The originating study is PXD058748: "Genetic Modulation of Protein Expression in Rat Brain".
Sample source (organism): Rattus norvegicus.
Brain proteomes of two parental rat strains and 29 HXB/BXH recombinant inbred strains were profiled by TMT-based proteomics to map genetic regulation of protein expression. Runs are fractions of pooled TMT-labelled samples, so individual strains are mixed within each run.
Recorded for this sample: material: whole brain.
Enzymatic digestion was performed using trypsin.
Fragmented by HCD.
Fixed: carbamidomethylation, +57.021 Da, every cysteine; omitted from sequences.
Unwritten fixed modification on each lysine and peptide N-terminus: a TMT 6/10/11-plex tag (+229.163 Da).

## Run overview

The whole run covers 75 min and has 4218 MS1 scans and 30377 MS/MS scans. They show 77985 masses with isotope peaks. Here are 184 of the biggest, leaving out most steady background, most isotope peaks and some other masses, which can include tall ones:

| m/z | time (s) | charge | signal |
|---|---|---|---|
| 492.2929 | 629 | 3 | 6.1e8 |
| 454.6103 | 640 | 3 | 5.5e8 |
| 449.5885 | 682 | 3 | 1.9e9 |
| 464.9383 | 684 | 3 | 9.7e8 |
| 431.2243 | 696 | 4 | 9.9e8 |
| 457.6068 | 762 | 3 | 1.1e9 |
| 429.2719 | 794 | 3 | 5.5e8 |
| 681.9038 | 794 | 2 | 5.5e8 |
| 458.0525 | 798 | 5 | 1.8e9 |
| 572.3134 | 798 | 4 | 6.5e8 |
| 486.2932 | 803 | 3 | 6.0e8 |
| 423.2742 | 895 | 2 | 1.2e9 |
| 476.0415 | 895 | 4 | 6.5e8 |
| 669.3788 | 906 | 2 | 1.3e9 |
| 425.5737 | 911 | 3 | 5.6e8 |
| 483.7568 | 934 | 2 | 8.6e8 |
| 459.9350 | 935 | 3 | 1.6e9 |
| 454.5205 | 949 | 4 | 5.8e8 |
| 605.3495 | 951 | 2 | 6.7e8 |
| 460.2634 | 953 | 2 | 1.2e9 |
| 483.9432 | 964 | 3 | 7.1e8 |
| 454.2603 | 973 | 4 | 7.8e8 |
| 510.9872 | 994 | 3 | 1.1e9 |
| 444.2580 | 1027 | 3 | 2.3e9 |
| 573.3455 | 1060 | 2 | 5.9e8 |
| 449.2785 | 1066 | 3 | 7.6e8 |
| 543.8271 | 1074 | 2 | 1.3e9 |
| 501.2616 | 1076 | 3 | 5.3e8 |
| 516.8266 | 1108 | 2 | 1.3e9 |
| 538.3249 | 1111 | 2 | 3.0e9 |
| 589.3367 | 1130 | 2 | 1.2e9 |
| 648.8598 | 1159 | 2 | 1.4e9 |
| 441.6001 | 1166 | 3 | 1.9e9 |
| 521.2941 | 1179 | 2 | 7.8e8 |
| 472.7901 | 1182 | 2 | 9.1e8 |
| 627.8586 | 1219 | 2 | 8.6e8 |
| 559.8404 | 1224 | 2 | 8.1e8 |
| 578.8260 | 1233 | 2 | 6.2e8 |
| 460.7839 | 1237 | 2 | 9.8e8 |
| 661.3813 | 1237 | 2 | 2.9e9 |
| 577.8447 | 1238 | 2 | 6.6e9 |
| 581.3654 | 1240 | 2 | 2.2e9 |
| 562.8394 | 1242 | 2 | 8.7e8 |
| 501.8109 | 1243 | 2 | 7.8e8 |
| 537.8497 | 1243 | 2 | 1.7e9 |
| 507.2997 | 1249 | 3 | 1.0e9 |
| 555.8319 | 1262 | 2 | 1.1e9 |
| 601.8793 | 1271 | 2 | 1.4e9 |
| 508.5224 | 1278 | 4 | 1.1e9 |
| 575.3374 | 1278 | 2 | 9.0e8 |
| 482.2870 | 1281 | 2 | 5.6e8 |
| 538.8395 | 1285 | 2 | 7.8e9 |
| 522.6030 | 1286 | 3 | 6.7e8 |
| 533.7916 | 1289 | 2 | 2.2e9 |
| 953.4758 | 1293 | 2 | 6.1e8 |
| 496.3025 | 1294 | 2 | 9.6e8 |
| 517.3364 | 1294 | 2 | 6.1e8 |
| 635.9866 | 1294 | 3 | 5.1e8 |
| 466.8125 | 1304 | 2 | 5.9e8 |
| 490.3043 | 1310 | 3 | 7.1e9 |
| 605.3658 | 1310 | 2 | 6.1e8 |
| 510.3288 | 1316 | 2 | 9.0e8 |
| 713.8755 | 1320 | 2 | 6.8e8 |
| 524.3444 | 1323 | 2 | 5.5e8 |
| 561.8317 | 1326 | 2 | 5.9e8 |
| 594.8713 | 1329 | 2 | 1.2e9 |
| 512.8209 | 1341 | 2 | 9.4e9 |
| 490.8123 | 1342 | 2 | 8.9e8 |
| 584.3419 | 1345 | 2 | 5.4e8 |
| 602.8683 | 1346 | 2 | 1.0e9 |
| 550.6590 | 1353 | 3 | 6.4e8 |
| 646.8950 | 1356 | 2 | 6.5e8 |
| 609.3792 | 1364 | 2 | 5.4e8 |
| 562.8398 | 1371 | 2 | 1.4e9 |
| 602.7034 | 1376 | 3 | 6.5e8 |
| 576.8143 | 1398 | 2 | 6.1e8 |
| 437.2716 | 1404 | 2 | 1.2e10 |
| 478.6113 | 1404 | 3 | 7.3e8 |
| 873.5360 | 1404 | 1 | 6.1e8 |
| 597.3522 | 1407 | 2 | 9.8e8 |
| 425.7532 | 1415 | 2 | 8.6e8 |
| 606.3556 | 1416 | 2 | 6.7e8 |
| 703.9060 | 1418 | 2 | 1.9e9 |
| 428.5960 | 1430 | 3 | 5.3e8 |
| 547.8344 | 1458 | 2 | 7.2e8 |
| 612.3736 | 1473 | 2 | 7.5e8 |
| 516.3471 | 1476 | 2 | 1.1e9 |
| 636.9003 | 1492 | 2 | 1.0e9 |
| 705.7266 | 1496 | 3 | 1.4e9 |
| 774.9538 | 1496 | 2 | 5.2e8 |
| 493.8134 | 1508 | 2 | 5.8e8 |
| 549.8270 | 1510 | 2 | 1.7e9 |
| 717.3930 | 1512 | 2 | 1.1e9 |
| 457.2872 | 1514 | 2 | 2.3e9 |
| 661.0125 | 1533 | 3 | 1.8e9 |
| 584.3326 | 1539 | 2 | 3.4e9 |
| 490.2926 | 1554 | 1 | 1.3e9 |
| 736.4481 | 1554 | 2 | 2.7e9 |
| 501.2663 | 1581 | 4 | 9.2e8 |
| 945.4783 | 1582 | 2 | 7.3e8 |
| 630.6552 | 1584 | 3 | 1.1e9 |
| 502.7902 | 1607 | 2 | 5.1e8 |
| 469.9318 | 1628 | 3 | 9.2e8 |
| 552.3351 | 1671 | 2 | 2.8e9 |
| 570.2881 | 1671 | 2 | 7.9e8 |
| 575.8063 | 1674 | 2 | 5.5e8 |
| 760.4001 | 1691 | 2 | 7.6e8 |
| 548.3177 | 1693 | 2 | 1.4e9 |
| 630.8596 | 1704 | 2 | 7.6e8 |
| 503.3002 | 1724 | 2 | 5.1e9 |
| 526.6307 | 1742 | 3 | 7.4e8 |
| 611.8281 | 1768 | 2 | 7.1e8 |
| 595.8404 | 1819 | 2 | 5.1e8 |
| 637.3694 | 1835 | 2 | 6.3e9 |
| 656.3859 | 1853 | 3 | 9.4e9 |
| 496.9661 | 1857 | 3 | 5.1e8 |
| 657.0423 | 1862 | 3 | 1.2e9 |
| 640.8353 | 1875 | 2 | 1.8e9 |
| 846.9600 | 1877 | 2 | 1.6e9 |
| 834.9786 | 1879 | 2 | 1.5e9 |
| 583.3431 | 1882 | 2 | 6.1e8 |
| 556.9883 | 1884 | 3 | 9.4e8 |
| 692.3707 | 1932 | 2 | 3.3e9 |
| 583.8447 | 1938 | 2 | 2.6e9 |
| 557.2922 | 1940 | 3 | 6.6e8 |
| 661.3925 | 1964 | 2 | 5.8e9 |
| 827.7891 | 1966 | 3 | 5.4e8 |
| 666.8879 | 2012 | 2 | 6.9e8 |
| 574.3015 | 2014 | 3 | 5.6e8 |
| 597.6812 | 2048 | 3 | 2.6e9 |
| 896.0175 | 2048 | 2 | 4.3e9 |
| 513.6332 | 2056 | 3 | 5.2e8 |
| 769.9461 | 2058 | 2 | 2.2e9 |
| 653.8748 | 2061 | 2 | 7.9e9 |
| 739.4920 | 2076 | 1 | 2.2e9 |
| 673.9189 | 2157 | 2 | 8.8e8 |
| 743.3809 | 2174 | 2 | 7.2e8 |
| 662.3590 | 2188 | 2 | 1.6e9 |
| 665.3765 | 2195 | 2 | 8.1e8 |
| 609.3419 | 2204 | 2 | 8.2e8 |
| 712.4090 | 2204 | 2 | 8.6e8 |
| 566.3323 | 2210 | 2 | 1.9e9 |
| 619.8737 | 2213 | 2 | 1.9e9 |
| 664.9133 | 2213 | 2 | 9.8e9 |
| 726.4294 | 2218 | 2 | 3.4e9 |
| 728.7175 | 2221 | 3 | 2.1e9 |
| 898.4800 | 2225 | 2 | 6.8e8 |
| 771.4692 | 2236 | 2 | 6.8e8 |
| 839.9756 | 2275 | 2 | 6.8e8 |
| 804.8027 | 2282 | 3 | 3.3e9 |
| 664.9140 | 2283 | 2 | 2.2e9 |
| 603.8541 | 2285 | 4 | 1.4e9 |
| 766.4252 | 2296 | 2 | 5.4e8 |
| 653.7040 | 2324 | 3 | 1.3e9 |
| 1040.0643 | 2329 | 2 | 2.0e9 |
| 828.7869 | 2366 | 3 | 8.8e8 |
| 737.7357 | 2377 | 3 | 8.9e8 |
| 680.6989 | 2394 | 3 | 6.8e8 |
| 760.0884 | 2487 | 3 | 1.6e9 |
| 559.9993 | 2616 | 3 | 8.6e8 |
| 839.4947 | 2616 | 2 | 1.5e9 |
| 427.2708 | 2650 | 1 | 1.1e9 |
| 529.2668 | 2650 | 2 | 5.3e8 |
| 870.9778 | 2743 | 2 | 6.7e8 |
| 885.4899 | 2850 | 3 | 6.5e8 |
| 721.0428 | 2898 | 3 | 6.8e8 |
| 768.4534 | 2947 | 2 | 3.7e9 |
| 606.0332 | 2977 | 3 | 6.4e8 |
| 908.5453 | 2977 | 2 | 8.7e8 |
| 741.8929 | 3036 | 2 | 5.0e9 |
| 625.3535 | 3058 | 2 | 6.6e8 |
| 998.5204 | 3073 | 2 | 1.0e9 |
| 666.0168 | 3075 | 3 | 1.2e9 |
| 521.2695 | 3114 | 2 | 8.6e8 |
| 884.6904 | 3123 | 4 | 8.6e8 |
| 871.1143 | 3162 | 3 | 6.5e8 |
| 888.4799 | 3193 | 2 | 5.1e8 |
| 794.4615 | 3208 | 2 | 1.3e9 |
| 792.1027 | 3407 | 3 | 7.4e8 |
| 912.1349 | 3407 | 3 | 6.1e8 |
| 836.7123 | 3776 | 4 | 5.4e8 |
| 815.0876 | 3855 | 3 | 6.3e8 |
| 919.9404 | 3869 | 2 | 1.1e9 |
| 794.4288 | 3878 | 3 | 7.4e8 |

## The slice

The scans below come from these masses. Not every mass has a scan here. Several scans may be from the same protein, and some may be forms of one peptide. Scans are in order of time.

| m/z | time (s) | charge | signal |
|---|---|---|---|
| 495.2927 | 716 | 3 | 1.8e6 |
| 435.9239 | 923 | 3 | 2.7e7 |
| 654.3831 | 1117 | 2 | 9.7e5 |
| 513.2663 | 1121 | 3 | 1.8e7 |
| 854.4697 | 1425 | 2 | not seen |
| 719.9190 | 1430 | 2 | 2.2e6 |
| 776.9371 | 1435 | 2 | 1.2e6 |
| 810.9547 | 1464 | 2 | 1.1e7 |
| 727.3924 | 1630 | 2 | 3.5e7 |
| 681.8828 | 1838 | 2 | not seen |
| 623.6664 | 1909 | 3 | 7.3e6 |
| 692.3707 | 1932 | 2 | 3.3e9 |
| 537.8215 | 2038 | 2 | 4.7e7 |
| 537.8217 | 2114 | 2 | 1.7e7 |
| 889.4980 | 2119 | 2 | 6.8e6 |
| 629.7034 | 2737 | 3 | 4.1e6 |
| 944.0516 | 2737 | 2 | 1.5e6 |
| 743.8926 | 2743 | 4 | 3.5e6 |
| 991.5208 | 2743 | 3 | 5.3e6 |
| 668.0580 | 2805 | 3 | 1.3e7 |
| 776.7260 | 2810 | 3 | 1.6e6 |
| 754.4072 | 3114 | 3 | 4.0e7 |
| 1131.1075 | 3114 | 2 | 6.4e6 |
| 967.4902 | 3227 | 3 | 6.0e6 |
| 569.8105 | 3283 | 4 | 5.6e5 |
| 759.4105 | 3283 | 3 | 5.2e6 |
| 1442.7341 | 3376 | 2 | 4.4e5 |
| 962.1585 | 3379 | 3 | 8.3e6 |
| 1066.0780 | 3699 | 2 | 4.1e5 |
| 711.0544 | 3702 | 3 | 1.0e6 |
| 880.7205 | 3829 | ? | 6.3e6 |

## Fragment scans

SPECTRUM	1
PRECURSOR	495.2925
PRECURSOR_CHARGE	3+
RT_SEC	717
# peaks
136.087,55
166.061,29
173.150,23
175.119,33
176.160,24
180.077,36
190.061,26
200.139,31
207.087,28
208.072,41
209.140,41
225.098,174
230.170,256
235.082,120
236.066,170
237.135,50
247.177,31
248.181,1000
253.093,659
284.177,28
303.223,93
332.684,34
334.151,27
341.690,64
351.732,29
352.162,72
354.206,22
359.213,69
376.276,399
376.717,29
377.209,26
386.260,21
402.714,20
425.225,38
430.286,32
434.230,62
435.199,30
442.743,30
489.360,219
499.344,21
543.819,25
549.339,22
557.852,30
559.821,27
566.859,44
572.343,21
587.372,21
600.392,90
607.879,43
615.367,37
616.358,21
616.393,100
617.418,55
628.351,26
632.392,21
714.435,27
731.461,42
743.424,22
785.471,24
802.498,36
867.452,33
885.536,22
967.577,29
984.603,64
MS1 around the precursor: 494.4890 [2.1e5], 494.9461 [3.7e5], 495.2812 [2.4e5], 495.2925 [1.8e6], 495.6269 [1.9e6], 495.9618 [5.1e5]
Best candidate: DHVTANQLK - 99%
Protein: Neurobeachin (Nbea, A0A8I6AP41)
Identified fragments: 376.276 (y1), 489.360 (y2), 617.418 (y3), 731.461 (y4), 802.498 (y5), 341.690 (b4++), 377.209 (b5++), 867.452 (b6), 434.230 (b6++), 600.392 (y3-NH3), 714.435 (y4-NH3), 785.471 (y5-NH3), 885.536 (y6-H2O), 984.603 (y7-H2O), 332.684 (b4-H2O++), 425.225 (b6-H2O++), 230.170 (cleaved tag)

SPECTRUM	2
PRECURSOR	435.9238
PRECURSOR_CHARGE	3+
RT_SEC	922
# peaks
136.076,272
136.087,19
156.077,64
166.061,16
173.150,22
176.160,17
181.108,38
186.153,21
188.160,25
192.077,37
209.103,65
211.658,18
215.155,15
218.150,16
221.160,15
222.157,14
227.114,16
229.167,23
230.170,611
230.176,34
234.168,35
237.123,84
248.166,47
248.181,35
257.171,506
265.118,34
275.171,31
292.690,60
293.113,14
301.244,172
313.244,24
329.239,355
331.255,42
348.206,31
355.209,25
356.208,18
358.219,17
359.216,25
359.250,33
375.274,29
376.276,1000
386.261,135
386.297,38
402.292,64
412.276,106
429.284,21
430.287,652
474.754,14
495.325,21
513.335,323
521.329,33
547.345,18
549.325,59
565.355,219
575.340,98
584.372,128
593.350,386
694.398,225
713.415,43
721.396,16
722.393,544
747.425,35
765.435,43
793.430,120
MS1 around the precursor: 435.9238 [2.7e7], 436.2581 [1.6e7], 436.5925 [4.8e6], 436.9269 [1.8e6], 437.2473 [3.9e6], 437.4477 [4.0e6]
Best candidate: VTYEAHK - 99%
Protein: Neurobeachin (Nbea, A0A8I6AP41)
Identified fragments: 376.276 (y1), 513.335 (y2), 257.171 (y2++), 584.372 (y3), 292.690 (y3++), 713.415 (y4), 329.239 (b1), 430.287 (b2), 593.350 (b3), 722.393 (b4), 793.430 (b5), 359.250 (y1-NH3), 495.325 (y2-H2O), 348.206 (y4-H2O++), 412.276 (b2-H2O), 575.340 (b3-H2O), 301.244 (a1), 402.292 (a2), 565.355 (a3), 694.398 (a4), 765.435 (a5), 181.108 (AH-CO internal), 209.103 (AH internal), 237.123 (TY-CO internal), 265.118 (TY internal), 293.113 (YE internal), 136.076 (immonium Y), 230.170 (cleaved tag)

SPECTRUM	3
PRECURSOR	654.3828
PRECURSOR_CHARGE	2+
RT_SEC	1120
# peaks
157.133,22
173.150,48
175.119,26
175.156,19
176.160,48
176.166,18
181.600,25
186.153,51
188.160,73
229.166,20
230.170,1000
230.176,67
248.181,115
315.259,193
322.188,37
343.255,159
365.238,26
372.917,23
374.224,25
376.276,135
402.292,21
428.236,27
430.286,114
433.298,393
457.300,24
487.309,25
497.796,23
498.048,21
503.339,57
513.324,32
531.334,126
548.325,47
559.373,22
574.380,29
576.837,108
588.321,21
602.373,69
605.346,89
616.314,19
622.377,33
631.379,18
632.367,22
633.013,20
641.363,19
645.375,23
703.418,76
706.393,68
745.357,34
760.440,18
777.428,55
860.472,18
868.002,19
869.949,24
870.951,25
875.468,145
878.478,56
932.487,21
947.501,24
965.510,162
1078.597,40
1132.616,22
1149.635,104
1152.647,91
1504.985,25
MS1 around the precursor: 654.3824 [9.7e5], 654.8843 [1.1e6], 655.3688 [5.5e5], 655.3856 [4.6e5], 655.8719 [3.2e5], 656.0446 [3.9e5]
Best candidate: ISTATGDGK - 99%
Protein: Guanine nucleotide-binding protein G(olf) subunit alpha (Gnal, P38406)
Identified fragments: 376.276 (y1), 433.298 (y2), 548.325 (y3), 605.346 (y4), 706.393 (y5), 777.428 (y6), 878.478 (y7), 965.510 (y8), 343.255 (b1), 430.286 (b2), 531.334 (b3), 602.373 (b4), 703.418 (b5), 760.440 (b6), 875.468 (b7), 932.487 (b8), 588.321 (y4-NH3), 860.472 (y7-H2O), 947.501 (y8-H2O), 513.324 (b3-H2O), 315.259 (a1), 402.292 (a2), 503.339 (a3), 574.380 (a4), 645.375 (p-H2O++), 230.170 (cleaved tag)

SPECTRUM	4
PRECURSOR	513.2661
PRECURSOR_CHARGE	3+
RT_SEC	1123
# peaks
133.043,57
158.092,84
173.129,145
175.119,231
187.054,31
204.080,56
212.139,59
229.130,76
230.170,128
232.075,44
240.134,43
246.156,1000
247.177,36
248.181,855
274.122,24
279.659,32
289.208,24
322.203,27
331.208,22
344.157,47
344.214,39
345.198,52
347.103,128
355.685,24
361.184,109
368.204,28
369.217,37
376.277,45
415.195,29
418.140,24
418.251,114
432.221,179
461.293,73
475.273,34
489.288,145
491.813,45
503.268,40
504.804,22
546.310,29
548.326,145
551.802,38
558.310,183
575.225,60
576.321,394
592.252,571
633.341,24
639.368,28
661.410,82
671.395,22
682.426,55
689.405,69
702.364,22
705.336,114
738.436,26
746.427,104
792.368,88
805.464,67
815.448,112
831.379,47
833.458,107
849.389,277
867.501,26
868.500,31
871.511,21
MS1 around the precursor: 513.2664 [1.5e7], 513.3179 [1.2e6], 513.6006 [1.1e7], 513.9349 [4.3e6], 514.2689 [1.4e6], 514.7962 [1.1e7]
Best candidate: TSASIGSLCADAR - 99%
Protein: Myelin proteolipid protein (Plp1, P60203)
Identified fragments: 175.119 (y1), 246.156 (y2), 361.184 (y3), 432.221 (y4), 592.252 (y5), 705.336 (y6), 792.368 (y7), 849.389 (y8), 418.251 (b2), 489.288 (b3), 576.321 (b4), 689.405 (b5), 746.427 (b6), 833.458 (b7), 158.092 (y1-NH3), 229.130 (y2-NH3), 344.157 (y3-NH3), 415.195 (y4-NH3), 575.225 (y5-NH3), 831.379 (y8-H2O), 558.310 (b4-H2O), 671.395 (b5-H2O), 815.448 (b7-H2O), 461.293 (a3), 548.326 (a4), 661.410 (a5), 805.464 (a7), 204.080 (CA-CO internal), 232.075 (CA internal), 274.122 (LC internal), 347.103 (CAD internal), 418.140 (CADA internal), 133.043 (immonium C(cam)), 230.170 (cleaved tag)

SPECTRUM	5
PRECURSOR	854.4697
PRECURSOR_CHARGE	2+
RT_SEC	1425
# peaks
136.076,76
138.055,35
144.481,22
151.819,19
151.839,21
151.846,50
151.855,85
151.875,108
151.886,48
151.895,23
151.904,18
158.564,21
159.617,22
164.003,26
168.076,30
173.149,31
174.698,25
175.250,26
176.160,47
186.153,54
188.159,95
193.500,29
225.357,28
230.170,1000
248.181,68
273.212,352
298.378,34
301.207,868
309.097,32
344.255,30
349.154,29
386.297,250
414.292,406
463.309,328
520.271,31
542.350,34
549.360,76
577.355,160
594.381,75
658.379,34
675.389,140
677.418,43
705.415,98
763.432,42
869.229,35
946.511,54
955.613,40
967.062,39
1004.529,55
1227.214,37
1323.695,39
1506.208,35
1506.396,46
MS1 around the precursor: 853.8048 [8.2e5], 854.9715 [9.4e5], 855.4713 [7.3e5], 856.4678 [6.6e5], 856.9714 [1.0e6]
Best candidate: AIYQGPSSPDKS - 99%
Protein: Catechol O-methyltransferase (Comt, P22734)
Identified fragments: 463.309 (y2), 675.389 (y4), 301.207 (b1), 414.292 (b2), 577.355 (b3), 705.415 (b4), 273.212 (a1), 386.297 (a2), 549.360 (a3), 677.418 (a4), 136.076 (immonium Y), 230.170 (cleaved tag)

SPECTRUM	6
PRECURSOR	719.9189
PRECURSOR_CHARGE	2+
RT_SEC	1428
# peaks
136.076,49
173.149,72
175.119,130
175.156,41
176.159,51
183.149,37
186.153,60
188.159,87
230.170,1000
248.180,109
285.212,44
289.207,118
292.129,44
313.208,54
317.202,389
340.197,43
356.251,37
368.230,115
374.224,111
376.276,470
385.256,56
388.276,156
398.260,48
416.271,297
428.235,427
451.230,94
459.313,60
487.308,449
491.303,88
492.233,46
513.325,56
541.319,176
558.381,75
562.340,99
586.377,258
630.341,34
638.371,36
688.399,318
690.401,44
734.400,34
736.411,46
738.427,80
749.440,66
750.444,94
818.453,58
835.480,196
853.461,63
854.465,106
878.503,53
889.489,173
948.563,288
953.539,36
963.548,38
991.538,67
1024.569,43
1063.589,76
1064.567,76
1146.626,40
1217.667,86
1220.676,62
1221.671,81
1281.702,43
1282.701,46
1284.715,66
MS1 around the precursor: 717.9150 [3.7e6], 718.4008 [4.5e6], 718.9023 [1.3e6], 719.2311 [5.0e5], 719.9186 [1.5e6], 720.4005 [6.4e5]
Best candidate: SVAVYQADK - 99%
Protein: Ectopic P-granules 5 autophagy tethering factor (Epg5, A0A0G2JZ84)
Identified fragments: 376.276 (y1), 491.303 (y2), 562.340 (y3), 690.401 (y4), 853.461 (y5), 317.202 (b1), 416.271 (b2), 487.308 (b3), 586.377 (b4), 749.440 (b5), 398.260 (b2-H2O), 289.207 (a1), 388.276 (a2), 459.313 (a3), 558.381 (a4), 136.076 (immonium Y), 230.170 (cleaved tag)

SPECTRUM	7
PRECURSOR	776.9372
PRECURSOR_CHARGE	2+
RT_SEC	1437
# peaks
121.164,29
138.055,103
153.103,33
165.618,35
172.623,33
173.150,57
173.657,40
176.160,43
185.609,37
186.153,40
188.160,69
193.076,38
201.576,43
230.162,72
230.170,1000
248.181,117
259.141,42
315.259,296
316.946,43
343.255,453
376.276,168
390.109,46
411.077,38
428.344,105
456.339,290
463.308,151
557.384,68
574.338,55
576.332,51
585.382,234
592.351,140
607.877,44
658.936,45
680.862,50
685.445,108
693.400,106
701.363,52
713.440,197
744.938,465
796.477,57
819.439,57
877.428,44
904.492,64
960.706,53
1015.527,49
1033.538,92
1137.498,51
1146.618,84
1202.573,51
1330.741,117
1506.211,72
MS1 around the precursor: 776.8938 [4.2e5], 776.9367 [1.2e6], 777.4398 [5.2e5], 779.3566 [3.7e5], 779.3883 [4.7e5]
Best candidate: LIEQM(+15.99)TESK - 99%
Protein: RAD50-interacting protein 1 (Rint1, A0A8I5ZVY6)
Identified fragments: 376.276 (y1), 463.308 (y2), 592.351 (y3), 693.400 (y4), 343.255 (b1), 456.339 (b2), 585.382 (b3), 713.440 (b4), 574.338 (y3-H2O), 904.492 (y6-CH4SO), 1033.538 (y7-CH4SO), 1146.618 (y8-CH4SO), 796.477 (b5-CH4SO), 315.259 (a1), 428.344 (a2), 557.384 (a3), 685.445 (a4), 744.938 (p-CH4SO++), 230.170 (cleaved tag)

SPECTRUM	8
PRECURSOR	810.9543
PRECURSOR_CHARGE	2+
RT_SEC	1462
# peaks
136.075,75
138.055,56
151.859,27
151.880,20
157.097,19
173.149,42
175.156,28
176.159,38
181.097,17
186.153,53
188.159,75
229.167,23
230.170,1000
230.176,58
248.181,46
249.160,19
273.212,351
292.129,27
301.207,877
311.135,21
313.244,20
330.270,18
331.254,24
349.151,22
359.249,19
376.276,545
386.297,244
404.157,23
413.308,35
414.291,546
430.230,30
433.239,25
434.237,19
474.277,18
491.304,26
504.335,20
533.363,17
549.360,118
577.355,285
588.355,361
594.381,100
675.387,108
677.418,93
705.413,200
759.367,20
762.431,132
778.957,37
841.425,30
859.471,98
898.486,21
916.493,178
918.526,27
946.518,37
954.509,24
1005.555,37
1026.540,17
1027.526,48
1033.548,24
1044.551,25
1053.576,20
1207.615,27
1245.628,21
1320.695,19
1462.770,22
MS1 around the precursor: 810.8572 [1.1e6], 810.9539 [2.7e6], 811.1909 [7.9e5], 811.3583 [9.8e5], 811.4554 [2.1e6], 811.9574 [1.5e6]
Compared with scan 5, the neutral mass is about 87.03 Da lighter. Shared peaks include scan 5's b1, b2, b3 and b4. Shifted by that mass: scan 5's y2 to 376.276 (y1 here), y4 to 588.355 (y3 here).
Best candidate: AIYQGPSSPDK - 99%
Protein: Catechol O-methyltransferase (Comt, P22734)
Identified fragments: 376.276 (y1), 491.304 (y2), 588.355 (y3), 675.387 (y4), 916.493 (y7), 1044.551 (y8), 1207.615 (y9), 1320.695 (y10), 301.207 (b1), 414.291 (b2), 577.355 (b3), 705.413 (b4), 762.431 (b5), 946.518 (b7), 1033.548 (b8), 1245.628 (b10), 359.249 (y1-NH3), 474.277 (y2-NH3), 898.486 (y7-H2O), 1026.540 (y8-H2O), 1027.526 (y8-NH3), 273.212 (a1), 386.297 (a2), 549.360 (a3), 677.418 (a4), 918.526 (a7), 1005.555 (a8), 292.129 (YQ internal), 349.151 (YQG internal), 136.075 (immonium Y), 230.170 (cleaved tag)

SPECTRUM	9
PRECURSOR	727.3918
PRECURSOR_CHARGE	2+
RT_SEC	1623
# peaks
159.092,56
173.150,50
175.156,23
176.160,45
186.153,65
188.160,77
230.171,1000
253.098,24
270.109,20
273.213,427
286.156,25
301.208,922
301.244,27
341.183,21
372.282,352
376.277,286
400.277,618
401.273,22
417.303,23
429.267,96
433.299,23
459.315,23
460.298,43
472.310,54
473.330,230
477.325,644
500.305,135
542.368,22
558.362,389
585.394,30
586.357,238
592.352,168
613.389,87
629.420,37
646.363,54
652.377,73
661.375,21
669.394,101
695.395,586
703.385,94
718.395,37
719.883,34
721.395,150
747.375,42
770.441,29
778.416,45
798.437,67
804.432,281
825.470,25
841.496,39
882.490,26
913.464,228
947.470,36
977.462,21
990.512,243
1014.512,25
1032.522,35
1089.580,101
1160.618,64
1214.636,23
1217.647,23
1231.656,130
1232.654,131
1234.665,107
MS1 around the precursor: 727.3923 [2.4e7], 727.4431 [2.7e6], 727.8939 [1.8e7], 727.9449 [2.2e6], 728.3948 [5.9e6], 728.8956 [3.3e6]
Best candidate: AVWM(+15.99)EDTK - 99%
Protein: Acyl-CoA thioesterase 9 (Acot9, F7ETS0)
Identified fragments: 376.277 (y1), 477.325 (y2), 592.352 (y3), 721.395 (y4), 301.208 (b1), 400.277 (b2), 586.357 (b3), 977.462 (b6), 459.315 (y2-H2O), 460.298 (y2-NH3), 703.385 (y4-H2O), 804.432 (y5-CH4SO), 990.512 (y6-CH4SO), 1089.580 (y7-CH4SO), 669.394 (b4-CH4SO), 798.437 (b5-CH4SO), 913.464 (b6-CH4SO), 1014.512 (b7-CH4SO), 273.213 (a1), 372.282 (a2), 558.362 (a3), 695.395 (p-CH4SO++), 718.395 (p-H2O++), 286.156 (VW internal), 159.092 (immonium W), 230.171 (cleaved tag)

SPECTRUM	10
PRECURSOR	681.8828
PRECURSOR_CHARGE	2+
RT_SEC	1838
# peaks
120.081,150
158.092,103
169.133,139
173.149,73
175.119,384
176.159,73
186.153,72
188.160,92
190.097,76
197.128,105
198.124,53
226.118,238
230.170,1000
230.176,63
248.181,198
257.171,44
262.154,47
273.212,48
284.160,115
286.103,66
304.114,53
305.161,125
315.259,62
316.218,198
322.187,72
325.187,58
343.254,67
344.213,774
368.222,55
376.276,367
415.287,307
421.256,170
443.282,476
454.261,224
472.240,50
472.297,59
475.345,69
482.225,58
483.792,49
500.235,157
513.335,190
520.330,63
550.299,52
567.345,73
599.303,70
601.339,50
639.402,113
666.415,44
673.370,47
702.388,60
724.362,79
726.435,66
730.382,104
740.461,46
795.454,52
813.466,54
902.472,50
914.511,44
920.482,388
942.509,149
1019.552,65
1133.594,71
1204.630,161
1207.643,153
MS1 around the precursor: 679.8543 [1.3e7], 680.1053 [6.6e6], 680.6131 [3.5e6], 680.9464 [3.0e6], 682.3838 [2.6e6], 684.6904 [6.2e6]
Best candidate: NVPVSSEVFR - 99%
Protein: Poly [ADP-ribose] polymerase (Parp14, F1LZ05)
Identified fragments: 175.119 (y1), 322.187 (y2), 421.256 (y3), 550.299 (y4), 724.362 (y6), 920.482 (y8), 1019.552 (y9), 344.213 (b1), 443.282 (b2), 639.402 (b4), 726.435 (b5), 813.466 (b6), 942.509 (b7), 158.092 (y1-NH3), 305.161 (y2-NH3), 902.472 (y8-H2O), 795.454 (b6-H2O), 316.218 (a1), 415.287 (a2), 914.511 (a7), 673.370 (p-NH3++), 169.133 (VP-CO internal), 197.128 (VP internal), 284.160 (PVS internal), 286.103 (SSE-H2O internal), 304.114 (SSE internal), 500.235 (PVSSE internal), 599.303 (PVSSEV internal), 120.081 (immonium F), 230.170 (cleaved tag)

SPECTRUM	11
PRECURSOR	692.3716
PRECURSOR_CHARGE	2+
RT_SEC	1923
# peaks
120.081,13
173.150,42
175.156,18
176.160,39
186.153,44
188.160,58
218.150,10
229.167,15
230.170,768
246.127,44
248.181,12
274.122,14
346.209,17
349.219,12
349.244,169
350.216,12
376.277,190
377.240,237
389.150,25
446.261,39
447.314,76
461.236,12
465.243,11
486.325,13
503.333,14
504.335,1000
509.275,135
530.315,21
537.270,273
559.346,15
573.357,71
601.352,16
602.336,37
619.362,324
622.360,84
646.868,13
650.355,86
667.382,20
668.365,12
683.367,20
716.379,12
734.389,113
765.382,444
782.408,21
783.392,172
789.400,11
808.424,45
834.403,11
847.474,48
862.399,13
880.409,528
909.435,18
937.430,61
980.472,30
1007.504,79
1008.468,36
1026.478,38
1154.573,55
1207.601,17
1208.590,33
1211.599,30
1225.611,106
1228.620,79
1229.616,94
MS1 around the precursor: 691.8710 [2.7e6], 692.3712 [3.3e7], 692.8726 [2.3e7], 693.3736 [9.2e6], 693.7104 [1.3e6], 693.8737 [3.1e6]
Best candidate: not identified

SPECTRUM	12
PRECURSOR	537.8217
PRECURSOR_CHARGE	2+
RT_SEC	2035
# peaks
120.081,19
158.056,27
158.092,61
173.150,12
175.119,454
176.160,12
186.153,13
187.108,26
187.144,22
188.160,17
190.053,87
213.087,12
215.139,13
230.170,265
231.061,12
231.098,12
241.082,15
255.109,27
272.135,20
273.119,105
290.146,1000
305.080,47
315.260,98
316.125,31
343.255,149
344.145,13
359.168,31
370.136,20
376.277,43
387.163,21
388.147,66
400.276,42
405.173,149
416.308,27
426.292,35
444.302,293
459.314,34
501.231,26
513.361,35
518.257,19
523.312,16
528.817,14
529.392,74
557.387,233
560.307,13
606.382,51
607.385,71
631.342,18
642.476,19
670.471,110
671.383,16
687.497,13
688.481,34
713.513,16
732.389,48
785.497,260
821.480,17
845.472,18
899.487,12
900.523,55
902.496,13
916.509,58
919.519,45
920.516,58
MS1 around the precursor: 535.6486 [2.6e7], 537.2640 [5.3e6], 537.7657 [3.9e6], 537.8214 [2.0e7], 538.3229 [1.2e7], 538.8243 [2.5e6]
Best candidate: TLIIDDR - 65%; alternatively LTIIDDR - 30%
Protein: [Pyruvate dehydrogenase [acetyl-transferring]]-phosphatase 2, mitochondrial (Pdp2, O88484), if the peptide is right
Identified fragments for the first candidate: 175.119 (y1), 290.146 (y2), 405.173 (y3), 518.257 (y4), 631.342 (y5), 444.302 (b2), 557.387 (b3), 670.471 (b4), 785.497 (b5), 900.523 (b6), 158.092 (y1-NH3), 272.135 (y2-H2O), 273.119 (y2-NH3), 387.163 (y3-H2O), 388.147 (y3-NH3), 501.231 (y4-NH3), 426.292 (b2-H2O), 416.308 (a2), 529.392 (a3), 642.476 (a4), 528.817 (p-H2O++), 231.061 (DD internal), 344.145 (IDD internal), 230.170 (cleaved tag)

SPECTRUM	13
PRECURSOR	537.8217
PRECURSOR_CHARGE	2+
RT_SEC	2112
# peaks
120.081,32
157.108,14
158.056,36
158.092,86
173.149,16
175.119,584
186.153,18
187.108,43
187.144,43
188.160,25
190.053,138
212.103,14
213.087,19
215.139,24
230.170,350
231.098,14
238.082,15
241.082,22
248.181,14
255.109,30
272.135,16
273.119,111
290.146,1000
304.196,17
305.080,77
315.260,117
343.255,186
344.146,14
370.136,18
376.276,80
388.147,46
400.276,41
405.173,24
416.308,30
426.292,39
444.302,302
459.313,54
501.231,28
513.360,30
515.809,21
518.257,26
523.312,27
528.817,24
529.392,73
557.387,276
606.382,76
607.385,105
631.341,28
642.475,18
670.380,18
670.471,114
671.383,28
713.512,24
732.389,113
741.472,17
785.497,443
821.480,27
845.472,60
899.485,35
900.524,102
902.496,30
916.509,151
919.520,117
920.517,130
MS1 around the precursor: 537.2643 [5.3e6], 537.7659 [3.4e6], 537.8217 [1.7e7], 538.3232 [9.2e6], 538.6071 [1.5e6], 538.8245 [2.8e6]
Best candidate: TLIIDDR - 60%; alternatively LTIIDDR - 40%
Protein: [Pyruvate dehydrogenase [acetyl-transferring]]-phosphatase 2, mitochondrial (Pdp2, O88484), if the peptide is right
Identified fragments for the first candidate: 175.119 (y1), 290.146 (y2), 405.173 (y3), 518.257 (y4), 631.341 (y5), 444.302 (b2), 557.387 (b3), 670.471 (b4), 785.497 (b5), 900.524 (b6), 157.108 (y1-H2O), 158.092 (y1-NH3), 272.135 (y2-H2O), 273.119 (y2-NH3), 388.147 (y3-NH3), 501.231 (y4-NH3), 426.292 (b2-H2O), 416.308 (a2), 529.392 (a3), 642.475 (a4), 528.817 (p-H2O++), 344.146 (IDD internal), 230.170 (cleaved tag)

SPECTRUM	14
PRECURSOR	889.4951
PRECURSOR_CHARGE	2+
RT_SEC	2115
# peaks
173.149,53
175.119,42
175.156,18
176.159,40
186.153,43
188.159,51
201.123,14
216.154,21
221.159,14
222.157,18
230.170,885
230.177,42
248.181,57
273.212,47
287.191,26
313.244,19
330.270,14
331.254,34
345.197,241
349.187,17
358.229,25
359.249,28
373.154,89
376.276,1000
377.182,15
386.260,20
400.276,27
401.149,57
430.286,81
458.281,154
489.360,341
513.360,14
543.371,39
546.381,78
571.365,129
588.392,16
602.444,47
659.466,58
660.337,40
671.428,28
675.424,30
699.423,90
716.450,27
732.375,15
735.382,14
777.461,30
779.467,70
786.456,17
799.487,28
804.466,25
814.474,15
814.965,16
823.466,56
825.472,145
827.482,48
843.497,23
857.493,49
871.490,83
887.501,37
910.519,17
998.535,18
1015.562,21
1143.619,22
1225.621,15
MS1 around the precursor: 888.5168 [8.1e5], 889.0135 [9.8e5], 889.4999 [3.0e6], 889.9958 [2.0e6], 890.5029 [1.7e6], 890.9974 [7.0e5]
Best candidate: DLLQQM(+15.99)EEGLK - 99%
Protein: LanC like glutathione S-transferase 2 (Lancl2, A0ABK0LJ32)
Identified fragments: 376.276 (y1), 489.360 (y2), 546.381 (y3), 675.424 (y4), 804.466 (y5), 345.197 (b1), 458.281 (b2), 571.365 (b3), 699.423 (b4), 827.482 (b5), 359.249 (y1-NH3), 786.456 (y5-H2O), 887.501 (y6-CH4SO), 1015.562 (y7-CH4SO), 1143.619 (y8-CH4SO), 910.519 (b6-CH4SO), 1225.621 (b9-CH4SO), 430.286 (a2), 543.371 (a3), 671.428 (a4), 799.487 (a5), 857.493 (p-CH4SO++), 230.170 (cleaved tag)

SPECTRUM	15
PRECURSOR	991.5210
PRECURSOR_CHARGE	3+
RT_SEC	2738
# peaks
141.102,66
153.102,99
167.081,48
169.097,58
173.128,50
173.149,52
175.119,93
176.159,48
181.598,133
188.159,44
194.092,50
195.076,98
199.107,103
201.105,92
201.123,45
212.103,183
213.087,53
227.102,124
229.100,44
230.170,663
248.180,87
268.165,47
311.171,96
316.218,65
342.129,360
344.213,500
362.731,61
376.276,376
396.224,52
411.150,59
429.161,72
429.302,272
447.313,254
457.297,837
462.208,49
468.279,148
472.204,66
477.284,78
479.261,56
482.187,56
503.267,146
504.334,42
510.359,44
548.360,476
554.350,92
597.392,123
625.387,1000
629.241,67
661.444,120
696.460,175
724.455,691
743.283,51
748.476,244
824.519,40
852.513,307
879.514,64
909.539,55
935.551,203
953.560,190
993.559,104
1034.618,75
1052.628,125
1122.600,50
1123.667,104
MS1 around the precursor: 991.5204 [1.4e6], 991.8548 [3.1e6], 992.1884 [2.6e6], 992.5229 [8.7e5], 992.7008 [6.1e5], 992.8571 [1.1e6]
Best candidate: NLPAVQTVAPMPEDSAENMSITAK - 99%
Protein: Neurobeachin (Nbea, A0A8I6AP41)
Identified fragments: 376.276 (y1), 447.313 (y2), 548.360 (y3), 661.444 (y4), 748.476 (y5), 879.514 (y6), 993.559 (y7), 1122.600 (y8), 344.213 (b1), 457.297 (b2), 554.350 (b3), 625.387 (b4), 724.455 (b5), 852.513 (b6), 953.560 (b7), 1052.628 (b8), 1123.667 (b9), 935.551 (b7-H2O), 1034.618 (b8-H2O), 316.218 (a1), 429.302 (a2), 597.392 (a4), 696.460 (a5), 824.519 (a6), 141.102 (PA-CO internal), 169.097 (PA internal), 173.128 (TV-CO internal), 199.107 (PE-CO internal), 201.105 (PM-CO internal), 201.123 (TV internal), 227.102 (PE internal), 229.100 (PM internal), 268.165 (PAV internal), 342.129 (PED internal), 396.224 (PAVQ internal), 429.161 (PEDS internal), 629.241 (PEDSAE internal), 230.170 (cleaved tag)

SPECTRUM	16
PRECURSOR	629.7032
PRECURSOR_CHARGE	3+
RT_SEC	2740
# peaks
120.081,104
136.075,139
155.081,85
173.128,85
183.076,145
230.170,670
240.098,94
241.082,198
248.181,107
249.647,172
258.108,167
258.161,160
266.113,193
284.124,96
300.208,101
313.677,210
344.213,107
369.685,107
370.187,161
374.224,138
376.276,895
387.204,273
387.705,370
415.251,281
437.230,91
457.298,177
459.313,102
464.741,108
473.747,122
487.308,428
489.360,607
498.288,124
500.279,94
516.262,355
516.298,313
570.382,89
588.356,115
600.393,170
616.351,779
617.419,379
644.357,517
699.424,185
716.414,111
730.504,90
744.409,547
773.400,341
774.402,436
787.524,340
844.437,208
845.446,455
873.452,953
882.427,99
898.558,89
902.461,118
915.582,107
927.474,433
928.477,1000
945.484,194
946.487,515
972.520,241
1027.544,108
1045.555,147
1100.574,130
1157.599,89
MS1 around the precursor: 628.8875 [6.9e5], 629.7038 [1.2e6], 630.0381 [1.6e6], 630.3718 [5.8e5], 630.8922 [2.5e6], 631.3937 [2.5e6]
Best candidate: GSLEQEVQGLQLK - 99%
Protein: A-kinase anchoring protein 9 (Akap9, A0A0G2K548)
Identified fragments: 376.276 (y1), 489.360 (y2), 617.419 (y3), 730.504 (y4), 787.524 (y5), 915.582 (y6), 374.224 (b2), 487.308 (b3), 616.351 (b4), 744.409 (b5), 873.452 (b6), 972.520 (b7), 1100.574 (b8), 1157.599 (b9), 600.393 (y3-NH3), 898.558 (y6-NH3), 459.313 (a3), 588.356 (a4), 716.414 (a5), 230.170 (cleaved tag)

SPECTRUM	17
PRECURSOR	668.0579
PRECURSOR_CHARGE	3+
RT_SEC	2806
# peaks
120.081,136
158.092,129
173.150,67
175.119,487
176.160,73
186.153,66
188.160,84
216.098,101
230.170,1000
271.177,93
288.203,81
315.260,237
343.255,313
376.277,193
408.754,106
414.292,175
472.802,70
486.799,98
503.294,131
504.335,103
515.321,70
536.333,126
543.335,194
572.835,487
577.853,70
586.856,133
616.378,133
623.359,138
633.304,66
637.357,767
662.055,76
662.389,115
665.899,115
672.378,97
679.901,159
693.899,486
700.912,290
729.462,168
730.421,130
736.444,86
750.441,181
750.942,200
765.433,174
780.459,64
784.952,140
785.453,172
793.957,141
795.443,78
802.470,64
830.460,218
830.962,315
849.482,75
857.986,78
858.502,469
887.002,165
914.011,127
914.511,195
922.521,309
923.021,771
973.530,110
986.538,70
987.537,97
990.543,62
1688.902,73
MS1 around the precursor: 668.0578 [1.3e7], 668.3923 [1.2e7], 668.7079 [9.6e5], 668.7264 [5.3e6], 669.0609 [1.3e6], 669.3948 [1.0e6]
Best candidate: LAEEKDELLSQIR - 99%
Protein: Leucine-rich repeat flightless-interacting protein 2 (Lrrfip2, Q4V7E8)
Identified fragments: 175.119 (y1), 288.203 (y2), 503.294 (y4), 616.378 (y5), 729.462 (y6), 858.502 (y7), 973.530 (y8), 665.899 (y9++), 730.421 (y10++), 830.460 (y12++), 343.255 (b1), 414.292 (b2), 543.335 (b3), 672.378 (b4), 515.321 (b5++), 572.835 (b6++), 637.357 (b7++), 693.899 (b8++), 750.441 (b9++), 793.957 (b10++), 857.986 (b11++), 158.092 (y1-NH3), 271.177 (y2-NH3), 784.952 (b10-H2O++), 315.260 (a1), 662.055 (p-H2O+++), 662.389 (p-NH3+++), 216.098 (SQ internal), 230.170 (cleaved tag), 750.942 (b9++ M+1), 785.453 (b10-H2O++ M+1), 830.962 (y12++ M+1)

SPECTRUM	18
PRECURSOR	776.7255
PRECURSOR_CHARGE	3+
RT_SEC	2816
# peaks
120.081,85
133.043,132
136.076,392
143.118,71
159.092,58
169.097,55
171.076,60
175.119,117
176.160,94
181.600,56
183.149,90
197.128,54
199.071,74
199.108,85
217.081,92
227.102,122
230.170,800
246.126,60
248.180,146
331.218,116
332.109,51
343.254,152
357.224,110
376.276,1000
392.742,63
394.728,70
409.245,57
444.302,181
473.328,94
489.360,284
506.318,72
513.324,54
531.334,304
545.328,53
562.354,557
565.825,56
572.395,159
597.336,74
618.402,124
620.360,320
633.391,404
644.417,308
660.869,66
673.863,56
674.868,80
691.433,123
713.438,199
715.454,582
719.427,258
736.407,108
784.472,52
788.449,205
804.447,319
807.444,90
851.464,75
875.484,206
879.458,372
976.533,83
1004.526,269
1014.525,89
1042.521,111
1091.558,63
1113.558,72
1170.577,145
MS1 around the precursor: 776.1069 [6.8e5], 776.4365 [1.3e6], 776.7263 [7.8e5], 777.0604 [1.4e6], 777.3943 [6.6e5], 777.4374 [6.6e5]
Best candidate: TISLCAESTDDCLAWK - 99%
Protein: Pleckstrin homology domain containing B2 (Plekhb2, A0A8I6AN59)
Identified fragments: 376.276 (y1), 562.354 (y2), 633.391 (y3), 331.218 (b1), 444.302 (b2), 531.334 (b3), 644.417 (b4), 804.447 (b5), 875.484 (b6), 1004.526 (b7), 1091.558 (b8), 545.328 (y2-NH3), 513.324 (b3-H2O), 976.533 (a7), 332.109 (TDD internal), 133.043 (immonium C(cam)), 159.092 (immonium W), 230.170 (cleaved tag)
Further peaks fit a co-eluting peptide: LYGGVCYAGIDTDPELK/3 at m/z 777.08, with 489.360 (y2), 506.318 (b2), 618.402 (y3), 620.360 (b4), 715.454 (y4), 719.427 (b5), 879.458 (b6), 1042.521 (b7), 1113.558 (b8), 1170.577 (b9)

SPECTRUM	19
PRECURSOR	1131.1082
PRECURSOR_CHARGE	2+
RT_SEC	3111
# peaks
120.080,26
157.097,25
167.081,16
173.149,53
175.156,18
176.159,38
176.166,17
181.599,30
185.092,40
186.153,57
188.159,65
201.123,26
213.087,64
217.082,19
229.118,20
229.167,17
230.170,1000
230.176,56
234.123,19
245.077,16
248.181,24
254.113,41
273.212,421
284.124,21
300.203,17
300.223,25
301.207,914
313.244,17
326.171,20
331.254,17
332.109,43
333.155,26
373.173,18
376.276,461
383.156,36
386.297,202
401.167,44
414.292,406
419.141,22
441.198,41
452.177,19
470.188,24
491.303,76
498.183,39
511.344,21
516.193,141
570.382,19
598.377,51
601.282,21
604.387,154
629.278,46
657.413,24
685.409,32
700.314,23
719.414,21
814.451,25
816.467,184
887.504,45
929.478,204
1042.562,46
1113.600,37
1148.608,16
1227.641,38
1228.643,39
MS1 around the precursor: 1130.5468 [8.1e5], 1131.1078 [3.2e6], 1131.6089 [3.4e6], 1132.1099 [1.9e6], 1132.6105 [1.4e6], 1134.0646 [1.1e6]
Best candidate: ALPSSEDLANFAPDLDK - 99%
Protein: Dynamin-like GTPase OPA1, mitochondrial (Opa1, Q2TA68)
Identified fragments: 376.276 (y1), 491.303 (y2), 604.387 (y3), 719.414 (y4), 816.467 (y5), 887.504 (y6), 1148.608 (y8), 301.207 (b1), 414.292 (b2), 511.344 (b3), 598.377 (b4), 685.409 (b5), 814.451 (b6), 929.478 (b7), 1042.562 (b8), 1113.600 (b9), 1227.641 (b10), 273.212 (a1), 386.297 (a2), 570.382 (a4), 657.413 (a5), 157.097 (PS-CO internal), 167.081 (PS-H2O internal), 185.092 (PS internal), 201.123 (DL-CO internal), 213.087 (PD internal), 217.082 (SE internal), 229.118 (DL internal), 245.077 (ED internal), 284.124 (APD internal), 326.171 (PDL internal), 332.109 (SED internal), 333.155 (ANF internal), 401.167 (PSSE internal), 419.141 (SSED internal), 441.198 (PDLD internal), 516.193 (PSSED internal), 629.278 (PSSEDL internal), 120.080 (immonium F), 230.170 (cleaved tag), 1228.643 (b10 M+1)

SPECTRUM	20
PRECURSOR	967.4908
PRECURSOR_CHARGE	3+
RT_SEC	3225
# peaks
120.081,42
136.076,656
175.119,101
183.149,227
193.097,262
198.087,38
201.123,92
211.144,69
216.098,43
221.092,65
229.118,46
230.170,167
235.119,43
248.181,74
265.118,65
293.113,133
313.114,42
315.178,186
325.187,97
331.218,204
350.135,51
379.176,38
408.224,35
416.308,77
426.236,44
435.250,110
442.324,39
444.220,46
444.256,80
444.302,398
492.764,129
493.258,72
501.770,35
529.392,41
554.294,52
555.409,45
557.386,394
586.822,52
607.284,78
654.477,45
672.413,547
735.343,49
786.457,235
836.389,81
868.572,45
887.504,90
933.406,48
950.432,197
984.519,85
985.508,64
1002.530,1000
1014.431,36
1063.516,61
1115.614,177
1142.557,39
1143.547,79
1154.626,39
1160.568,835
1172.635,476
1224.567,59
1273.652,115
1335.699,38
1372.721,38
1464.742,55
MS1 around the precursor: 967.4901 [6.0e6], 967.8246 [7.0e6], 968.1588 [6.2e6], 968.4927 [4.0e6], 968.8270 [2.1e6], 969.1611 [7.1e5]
Best candidate: TIIDNTDLGYEVLPINTQYEGM(+15.99)R - 99%
Protein: Mitochondrial outer membrane protein SLC25A46 (Slc25a46, Q5EB62)
Identified fragments: 175.119 (y1), 379.176 (y3), 1014.431 (y8), 1224.567 (y10), 331.218 (b1), 444.302 (b2), 557.386 (b3), 672.413 (b4), 786.457 (b5), 887.504 (b6), 1002.530 (b7), 1115.614 (b8), 1172.635 (b9), 1335.699 (b10), 1464.742 (b11), 315.178 (y3-CH4SO), 444.220 (y4-CH4SO), 607.284 (y5-CH4SO), 735.343 (y6-CH4SO), 836.389 (y7-CH4SO), 950.432 (y8-CH4SO), 1063.516 (y9-CH4SO), 1160.568 (y10-CH4SO), 1273.652 (y11-CH4SO), 1372.721 (y12-CH4SO), 984.519 (b7-H2O), 985.508 (b7-NH3), 1154.626 (b9-H2O), 416.308 (a2), 529.392 (a3), 183.149 (LP-CO internal), 193.097 (GY-CO internal), 198.087 (NT-H2O internal), 201.123 (ID-CO internal), 211.144 (LP internal), 216.098 (NT internal), 221.092 (GY internal), 229.118 (ID internal), 265.118 (YE-CO internal), 293.113 (YE internal), 325.187 (PIN internal), 350.135 (GYE internal), 426.236 (PINT internal), 554.294 (PINTQ internal), 136.076 (immonium Y), 230.170 (cleaved tag)

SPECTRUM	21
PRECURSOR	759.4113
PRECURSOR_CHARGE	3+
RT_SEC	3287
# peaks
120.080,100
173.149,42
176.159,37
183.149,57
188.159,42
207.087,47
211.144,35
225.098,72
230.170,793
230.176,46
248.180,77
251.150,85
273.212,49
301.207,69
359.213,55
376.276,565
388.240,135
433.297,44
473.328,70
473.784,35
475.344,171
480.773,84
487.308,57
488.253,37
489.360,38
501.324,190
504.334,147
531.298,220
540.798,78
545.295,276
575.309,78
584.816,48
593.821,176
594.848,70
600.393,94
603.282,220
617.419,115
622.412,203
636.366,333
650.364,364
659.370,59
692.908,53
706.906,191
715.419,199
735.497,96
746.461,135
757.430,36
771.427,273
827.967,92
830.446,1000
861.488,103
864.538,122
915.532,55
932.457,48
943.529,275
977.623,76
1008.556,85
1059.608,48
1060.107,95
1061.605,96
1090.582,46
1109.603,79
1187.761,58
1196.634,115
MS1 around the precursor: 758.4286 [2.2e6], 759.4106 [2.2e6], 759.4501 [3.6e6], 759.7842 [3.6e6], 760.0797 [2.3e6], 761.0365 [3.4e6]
Best candidate: ASIVDDIHSTFDELQK - 99%
Protein: Tripartite motif-containing protein 2 (Trim2, D3ZQG6)
Identified fragments: 376.276 (y1), 504.334 (y2), 617.419 (y3), 746.461 (y4), 861.488 (y5), 1008.556 (y6), 1109.603 (y7), 1196.634 (y8), 301.207 (b1), 388.240 (b2), 501.324 (b3), 600.393 (b4), 715.419 (b5), 830.446 (b6), 943.529 (b7), 540.798 (b8++), 487.308 (y2-NH3), 575.309 (b9-H2O++), 273.212 (a1), 473.328 (a3), 915.532 (a7), 207.087 (HS-H2O internal), 225.098 (HS internal), 251.150 (IH internal), 120.080 (immonium F), 230.170 (cleaved tag)
Further peaks fit a co-eluting peptide: EEDKEPLIELFVK/3 at m/z 759.45, with 475.344 (y2), 488.253 (b2), 603.282 (b3), 622.412 (y3), 735.497 (y4), 864.538 (y5), 977.623 (y6), 1187.761 (y8)

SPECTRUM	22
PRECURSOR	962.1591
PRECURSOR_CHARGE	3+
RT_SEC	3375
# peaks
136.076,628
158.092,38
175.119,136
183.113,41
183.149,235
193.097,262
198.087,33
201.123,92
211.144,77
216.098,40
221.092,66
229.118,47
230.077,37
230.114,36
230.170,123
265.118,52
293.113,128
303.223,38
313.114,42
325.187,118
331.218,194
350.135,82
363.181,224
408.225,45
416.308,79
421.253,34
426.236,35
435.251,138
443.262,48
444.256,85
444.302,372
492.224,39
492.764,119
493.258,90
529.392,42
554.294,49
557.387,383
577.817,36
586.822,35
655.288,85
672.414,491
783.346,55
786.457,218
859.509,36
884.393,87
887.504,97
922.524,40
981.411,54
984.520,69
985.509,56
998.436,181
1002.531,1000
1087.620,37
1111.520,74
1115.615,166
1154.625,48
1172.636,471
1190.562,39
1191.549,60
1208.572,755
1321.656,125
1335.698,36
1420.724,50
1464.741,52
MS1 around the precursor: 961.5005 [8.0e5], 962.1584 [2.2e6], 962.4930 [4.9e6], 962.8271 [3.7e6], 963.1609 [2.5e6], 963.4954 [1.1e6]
Relative to scan 20, the neutral mass is about 16.00 Da lighter. The peaks in common include that scan's b5, b6, b7, b8, b9, b10, b11 and y1. Moved by the same mass: scan 20's y3 to 363.181, y8 to 998.436, y10 to 1208.572.
Best candidate: TIIDNTDLGYEVLPINTQYEGMR - 99%
Protein: Mitochondrial outer membrane protein SLC25A46 (Slc25a46, Q5EB62)
Identified fragments: 175.119 (y1), 363.181 (y3), 492.224 (y4), 655.288 (y5), 783.346 (y6), 884.393 (y7), 998.436 (y8), 1111.520 (y9), 1208.572 (y10), 1321.656 (y11), 1420.724 (y12), 331.218 (b1), 444.302 (b2), 557.387 (b3), 672.414 (b4), 786.457 (b5), 887.504 (b6), 1002.531 (b7), 1115.615 (b8), 1172.636 (b9), 1335.698 (b10), 1464.741 (b11), 158.092 (y1-NH3), 981.411 (y8-NH3), 1190.562 (y10-H2O), 1191.549 (y10-NH3), 984.520 (b7-H2O), 985.509 (b7-NH3), 1154.625 (b9-H2O), 303.223 (a1), 416.308 (a2), 529.392 (a3), 859.509 (a6), 1087.620 (a8), 183.149 (LP-CO internal), 193.097 (GY-CO internal), 198.087 (NT-H2O internal), 201.123 (ID-CO internal), 211.144 (LP internal), 216.098 (NT internal), 221.092 (GY internal), 229.118 (ID internal), 230.077 (DN internal), 230.114 (TQ internal), 265.118 (YE-CO internal), 293.113 (YE internal), 325.187 (PIN internal), 350.135 (GYE internal), 426.236 (PINT internal), 554.294 (PINTQ internal), 136.076 (immonium Y), 230.170 (cleaved tag)

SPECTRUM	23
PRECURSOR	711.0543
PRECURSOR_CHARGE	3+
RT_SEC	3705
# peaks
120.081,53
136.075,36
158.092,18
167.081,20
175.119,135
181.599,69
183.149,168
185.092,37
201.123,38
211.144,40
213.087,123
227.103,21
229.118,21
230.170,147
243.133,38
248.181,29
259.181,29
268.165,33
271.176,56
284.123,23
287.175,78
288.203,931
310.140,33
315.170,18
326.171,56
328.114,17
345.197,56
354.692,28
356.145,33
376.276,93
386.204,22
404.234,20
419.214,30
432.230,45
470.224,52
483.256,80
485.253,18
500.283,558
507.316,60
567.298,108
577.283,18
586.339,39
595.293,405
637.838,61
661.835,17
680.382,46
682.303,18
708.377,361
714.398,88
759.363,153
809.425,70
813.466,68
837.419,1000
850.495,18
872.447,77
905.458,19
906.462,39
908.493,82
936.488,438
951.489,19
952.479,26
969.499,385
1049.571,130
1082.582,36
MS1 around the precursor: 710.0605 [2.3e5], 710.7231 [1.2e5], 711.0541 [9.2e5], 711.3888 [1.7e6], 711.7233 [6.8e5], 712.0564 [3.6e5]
Best candidate: DSYIEVLLPLGSDPDLR - 99%
Protein: Acyl-CoA thioesterase 9 (Acot9, F7ETS0)
Identified fragments: 175.119 (y1), 288.203 (y2), 500.283 (y4), 759.363 (y7), 872.447 (y8), 969.499 (y9), 485.253 (y9++), 1082.582 (y10), 345.197 (b1), 432.230 (b2), 595.293 (b3), 708.377 (b4), 837.419 (b5), 936.488 (b6), 1049.571 (b7), 158.092 (y1-NH3), 271.176 (y2-NH3), 386.204 (y3-NH3), 483.256 (y4-NH3), 951.489 (y9-H2O), 952.479 (y9-NH3), 577.283 (b3-H2O), 404.234 (a2), 567.298 (a3), 680.382 (a4), 809.425 (a5), 908.493 (a6), 183.149 (LP-CO internal), 185.092 (DP-CO internal), 201.123 (EV-CO internal), 211.144 (LP internal), 213.087 (DP internal), 229.118 (EV internal), 243.133 (IE internal), 268.165 (PLG internal), 326.171 (PDL internal), 328.114 (DPD internal), 470.224 (PLGSD internal), 136.075 (immonium Y), 230.170 (cleaved tag)

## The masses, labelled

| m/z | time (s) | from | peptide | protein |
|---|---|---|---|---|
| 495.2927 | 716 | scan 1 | DHVTANQLK | Nbea |
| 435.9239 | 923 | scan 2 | VTYEAHK | Nbea |
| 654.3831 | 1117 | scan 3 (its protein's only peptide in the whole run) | ISTATGDGK | Gnal (rests on one peptide) |
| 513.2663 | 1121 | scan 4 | TSASIGSLCADAR | Plp1 |
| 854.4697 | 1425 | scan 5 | AIYQGPSSPDKS | Comt |
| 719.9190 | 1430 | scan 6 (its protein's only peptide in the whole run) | SVAVYQADK | Epg5 (rests on one peptide) |
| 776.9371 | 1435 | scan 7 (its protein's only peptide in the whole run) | LIEQM(+15.99)TESK | Rint1 (rests on one peptide) |
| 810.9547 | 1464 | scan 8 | AIYQGPSSPDK | Comt |
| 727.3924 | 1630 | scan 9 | AVWM(+15.99)EDTK | Acot9 |
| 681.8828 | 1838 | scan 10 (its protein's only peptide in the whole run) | NVPVSSEVFR | Parp14 (rests on one peptide) |
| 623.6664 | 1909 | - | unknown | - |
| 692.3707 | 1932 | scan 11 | unknown | - |
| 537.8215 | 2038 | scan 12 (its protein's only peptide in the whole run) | TLIIDDR (uncertain) | Pdp2, if the peptide is right (rests on one peptide) |
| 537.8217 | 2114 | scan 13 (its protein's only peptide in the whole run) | TLIIDDR (uncertain) | Pdp2, if the peptide is right (rests on one peptide) |
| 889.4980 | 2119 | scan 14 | DLLQQM(+15.99)EEGLK | Lancl2 |
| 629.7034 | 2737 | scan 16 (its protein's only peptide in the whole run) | GSLEQEVQGLQLK | Akap9 (rests on one peptide) |
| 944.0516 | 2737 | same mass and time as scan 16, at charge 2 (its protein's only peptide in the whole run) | GSLEQEVQGLQLK | Akap9 (rests on one peptide) |
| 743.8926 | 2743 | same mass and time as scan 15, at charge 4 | NLPAVQTVAPMPEDSAENMSITAK | Nbea |
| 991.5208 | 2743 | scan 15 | NLPAVQTVAPMPEDSAENMSITAK | Nbea |
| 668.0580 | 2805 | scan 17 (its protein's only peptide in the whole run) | LAEEKDELLSQIR | Lrrfip2 (rests on one peptide) |
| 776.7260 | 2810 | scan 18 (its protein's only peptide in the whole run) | TISLCAESTDDCLAWK | Plekhb2 (rests on one peptide) |
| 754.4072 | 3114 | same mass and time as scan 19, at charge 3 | ALPSSEDLANFAPDLDK | Opa1 |
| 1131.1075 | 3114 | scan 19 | ALPSSEDLANFAPDLDK | Opa1 |
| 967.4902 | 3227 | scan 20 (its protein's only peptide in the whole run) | TIIDNTDLGYEVLPINTQYEGM(+15.99)R | Slc25a46 (rests on one peptide) |
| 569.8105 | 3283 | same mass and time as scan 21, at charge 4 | ASIVDDIHSTFDELQK | Trim2 |
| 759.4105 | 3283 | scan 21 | ASIVDDIHSTFDELQK | Trim2 |
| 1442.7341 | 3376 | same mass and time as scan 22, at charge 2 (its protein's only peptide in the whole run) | TIIDNTDLGYEVLPINTQYEGMR | Slc25a46 (rests on one peptide) |
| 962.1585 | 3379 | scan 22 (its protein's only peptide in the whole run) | TIIDNTDLGYEVLPINTQYEGMR | Slc25a46 (rests on one peptide) |
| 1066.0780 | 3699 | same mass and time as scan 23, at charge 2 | DSYIEVLLPLGSDPDLR | Acot9 |
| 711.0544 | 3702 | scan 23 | DSYIEVLLPLGSDPDLR | Acot9 |
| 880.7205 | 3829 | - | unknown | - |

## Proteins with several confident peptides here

- Scans 1, 2 and 15: 3 peptides of Neurobeachin (Nbea, A0A8I6AP41). These scans cover residues 941-947, 1853-1876 and 2021-2029 of its 2956 residues.
- Scans 5 and 8: 2 peptides of Catechol O-methyltransferase (Comt, P22734). These scans cover residues 253-264 of its 264 residues.
- Scans 9 and 23: 2 peptides of Acyl-CoA thioesterase 9 (Acot9, F7ETS0). These scans cover residues 84-100 and 291-298 of its 445 residues.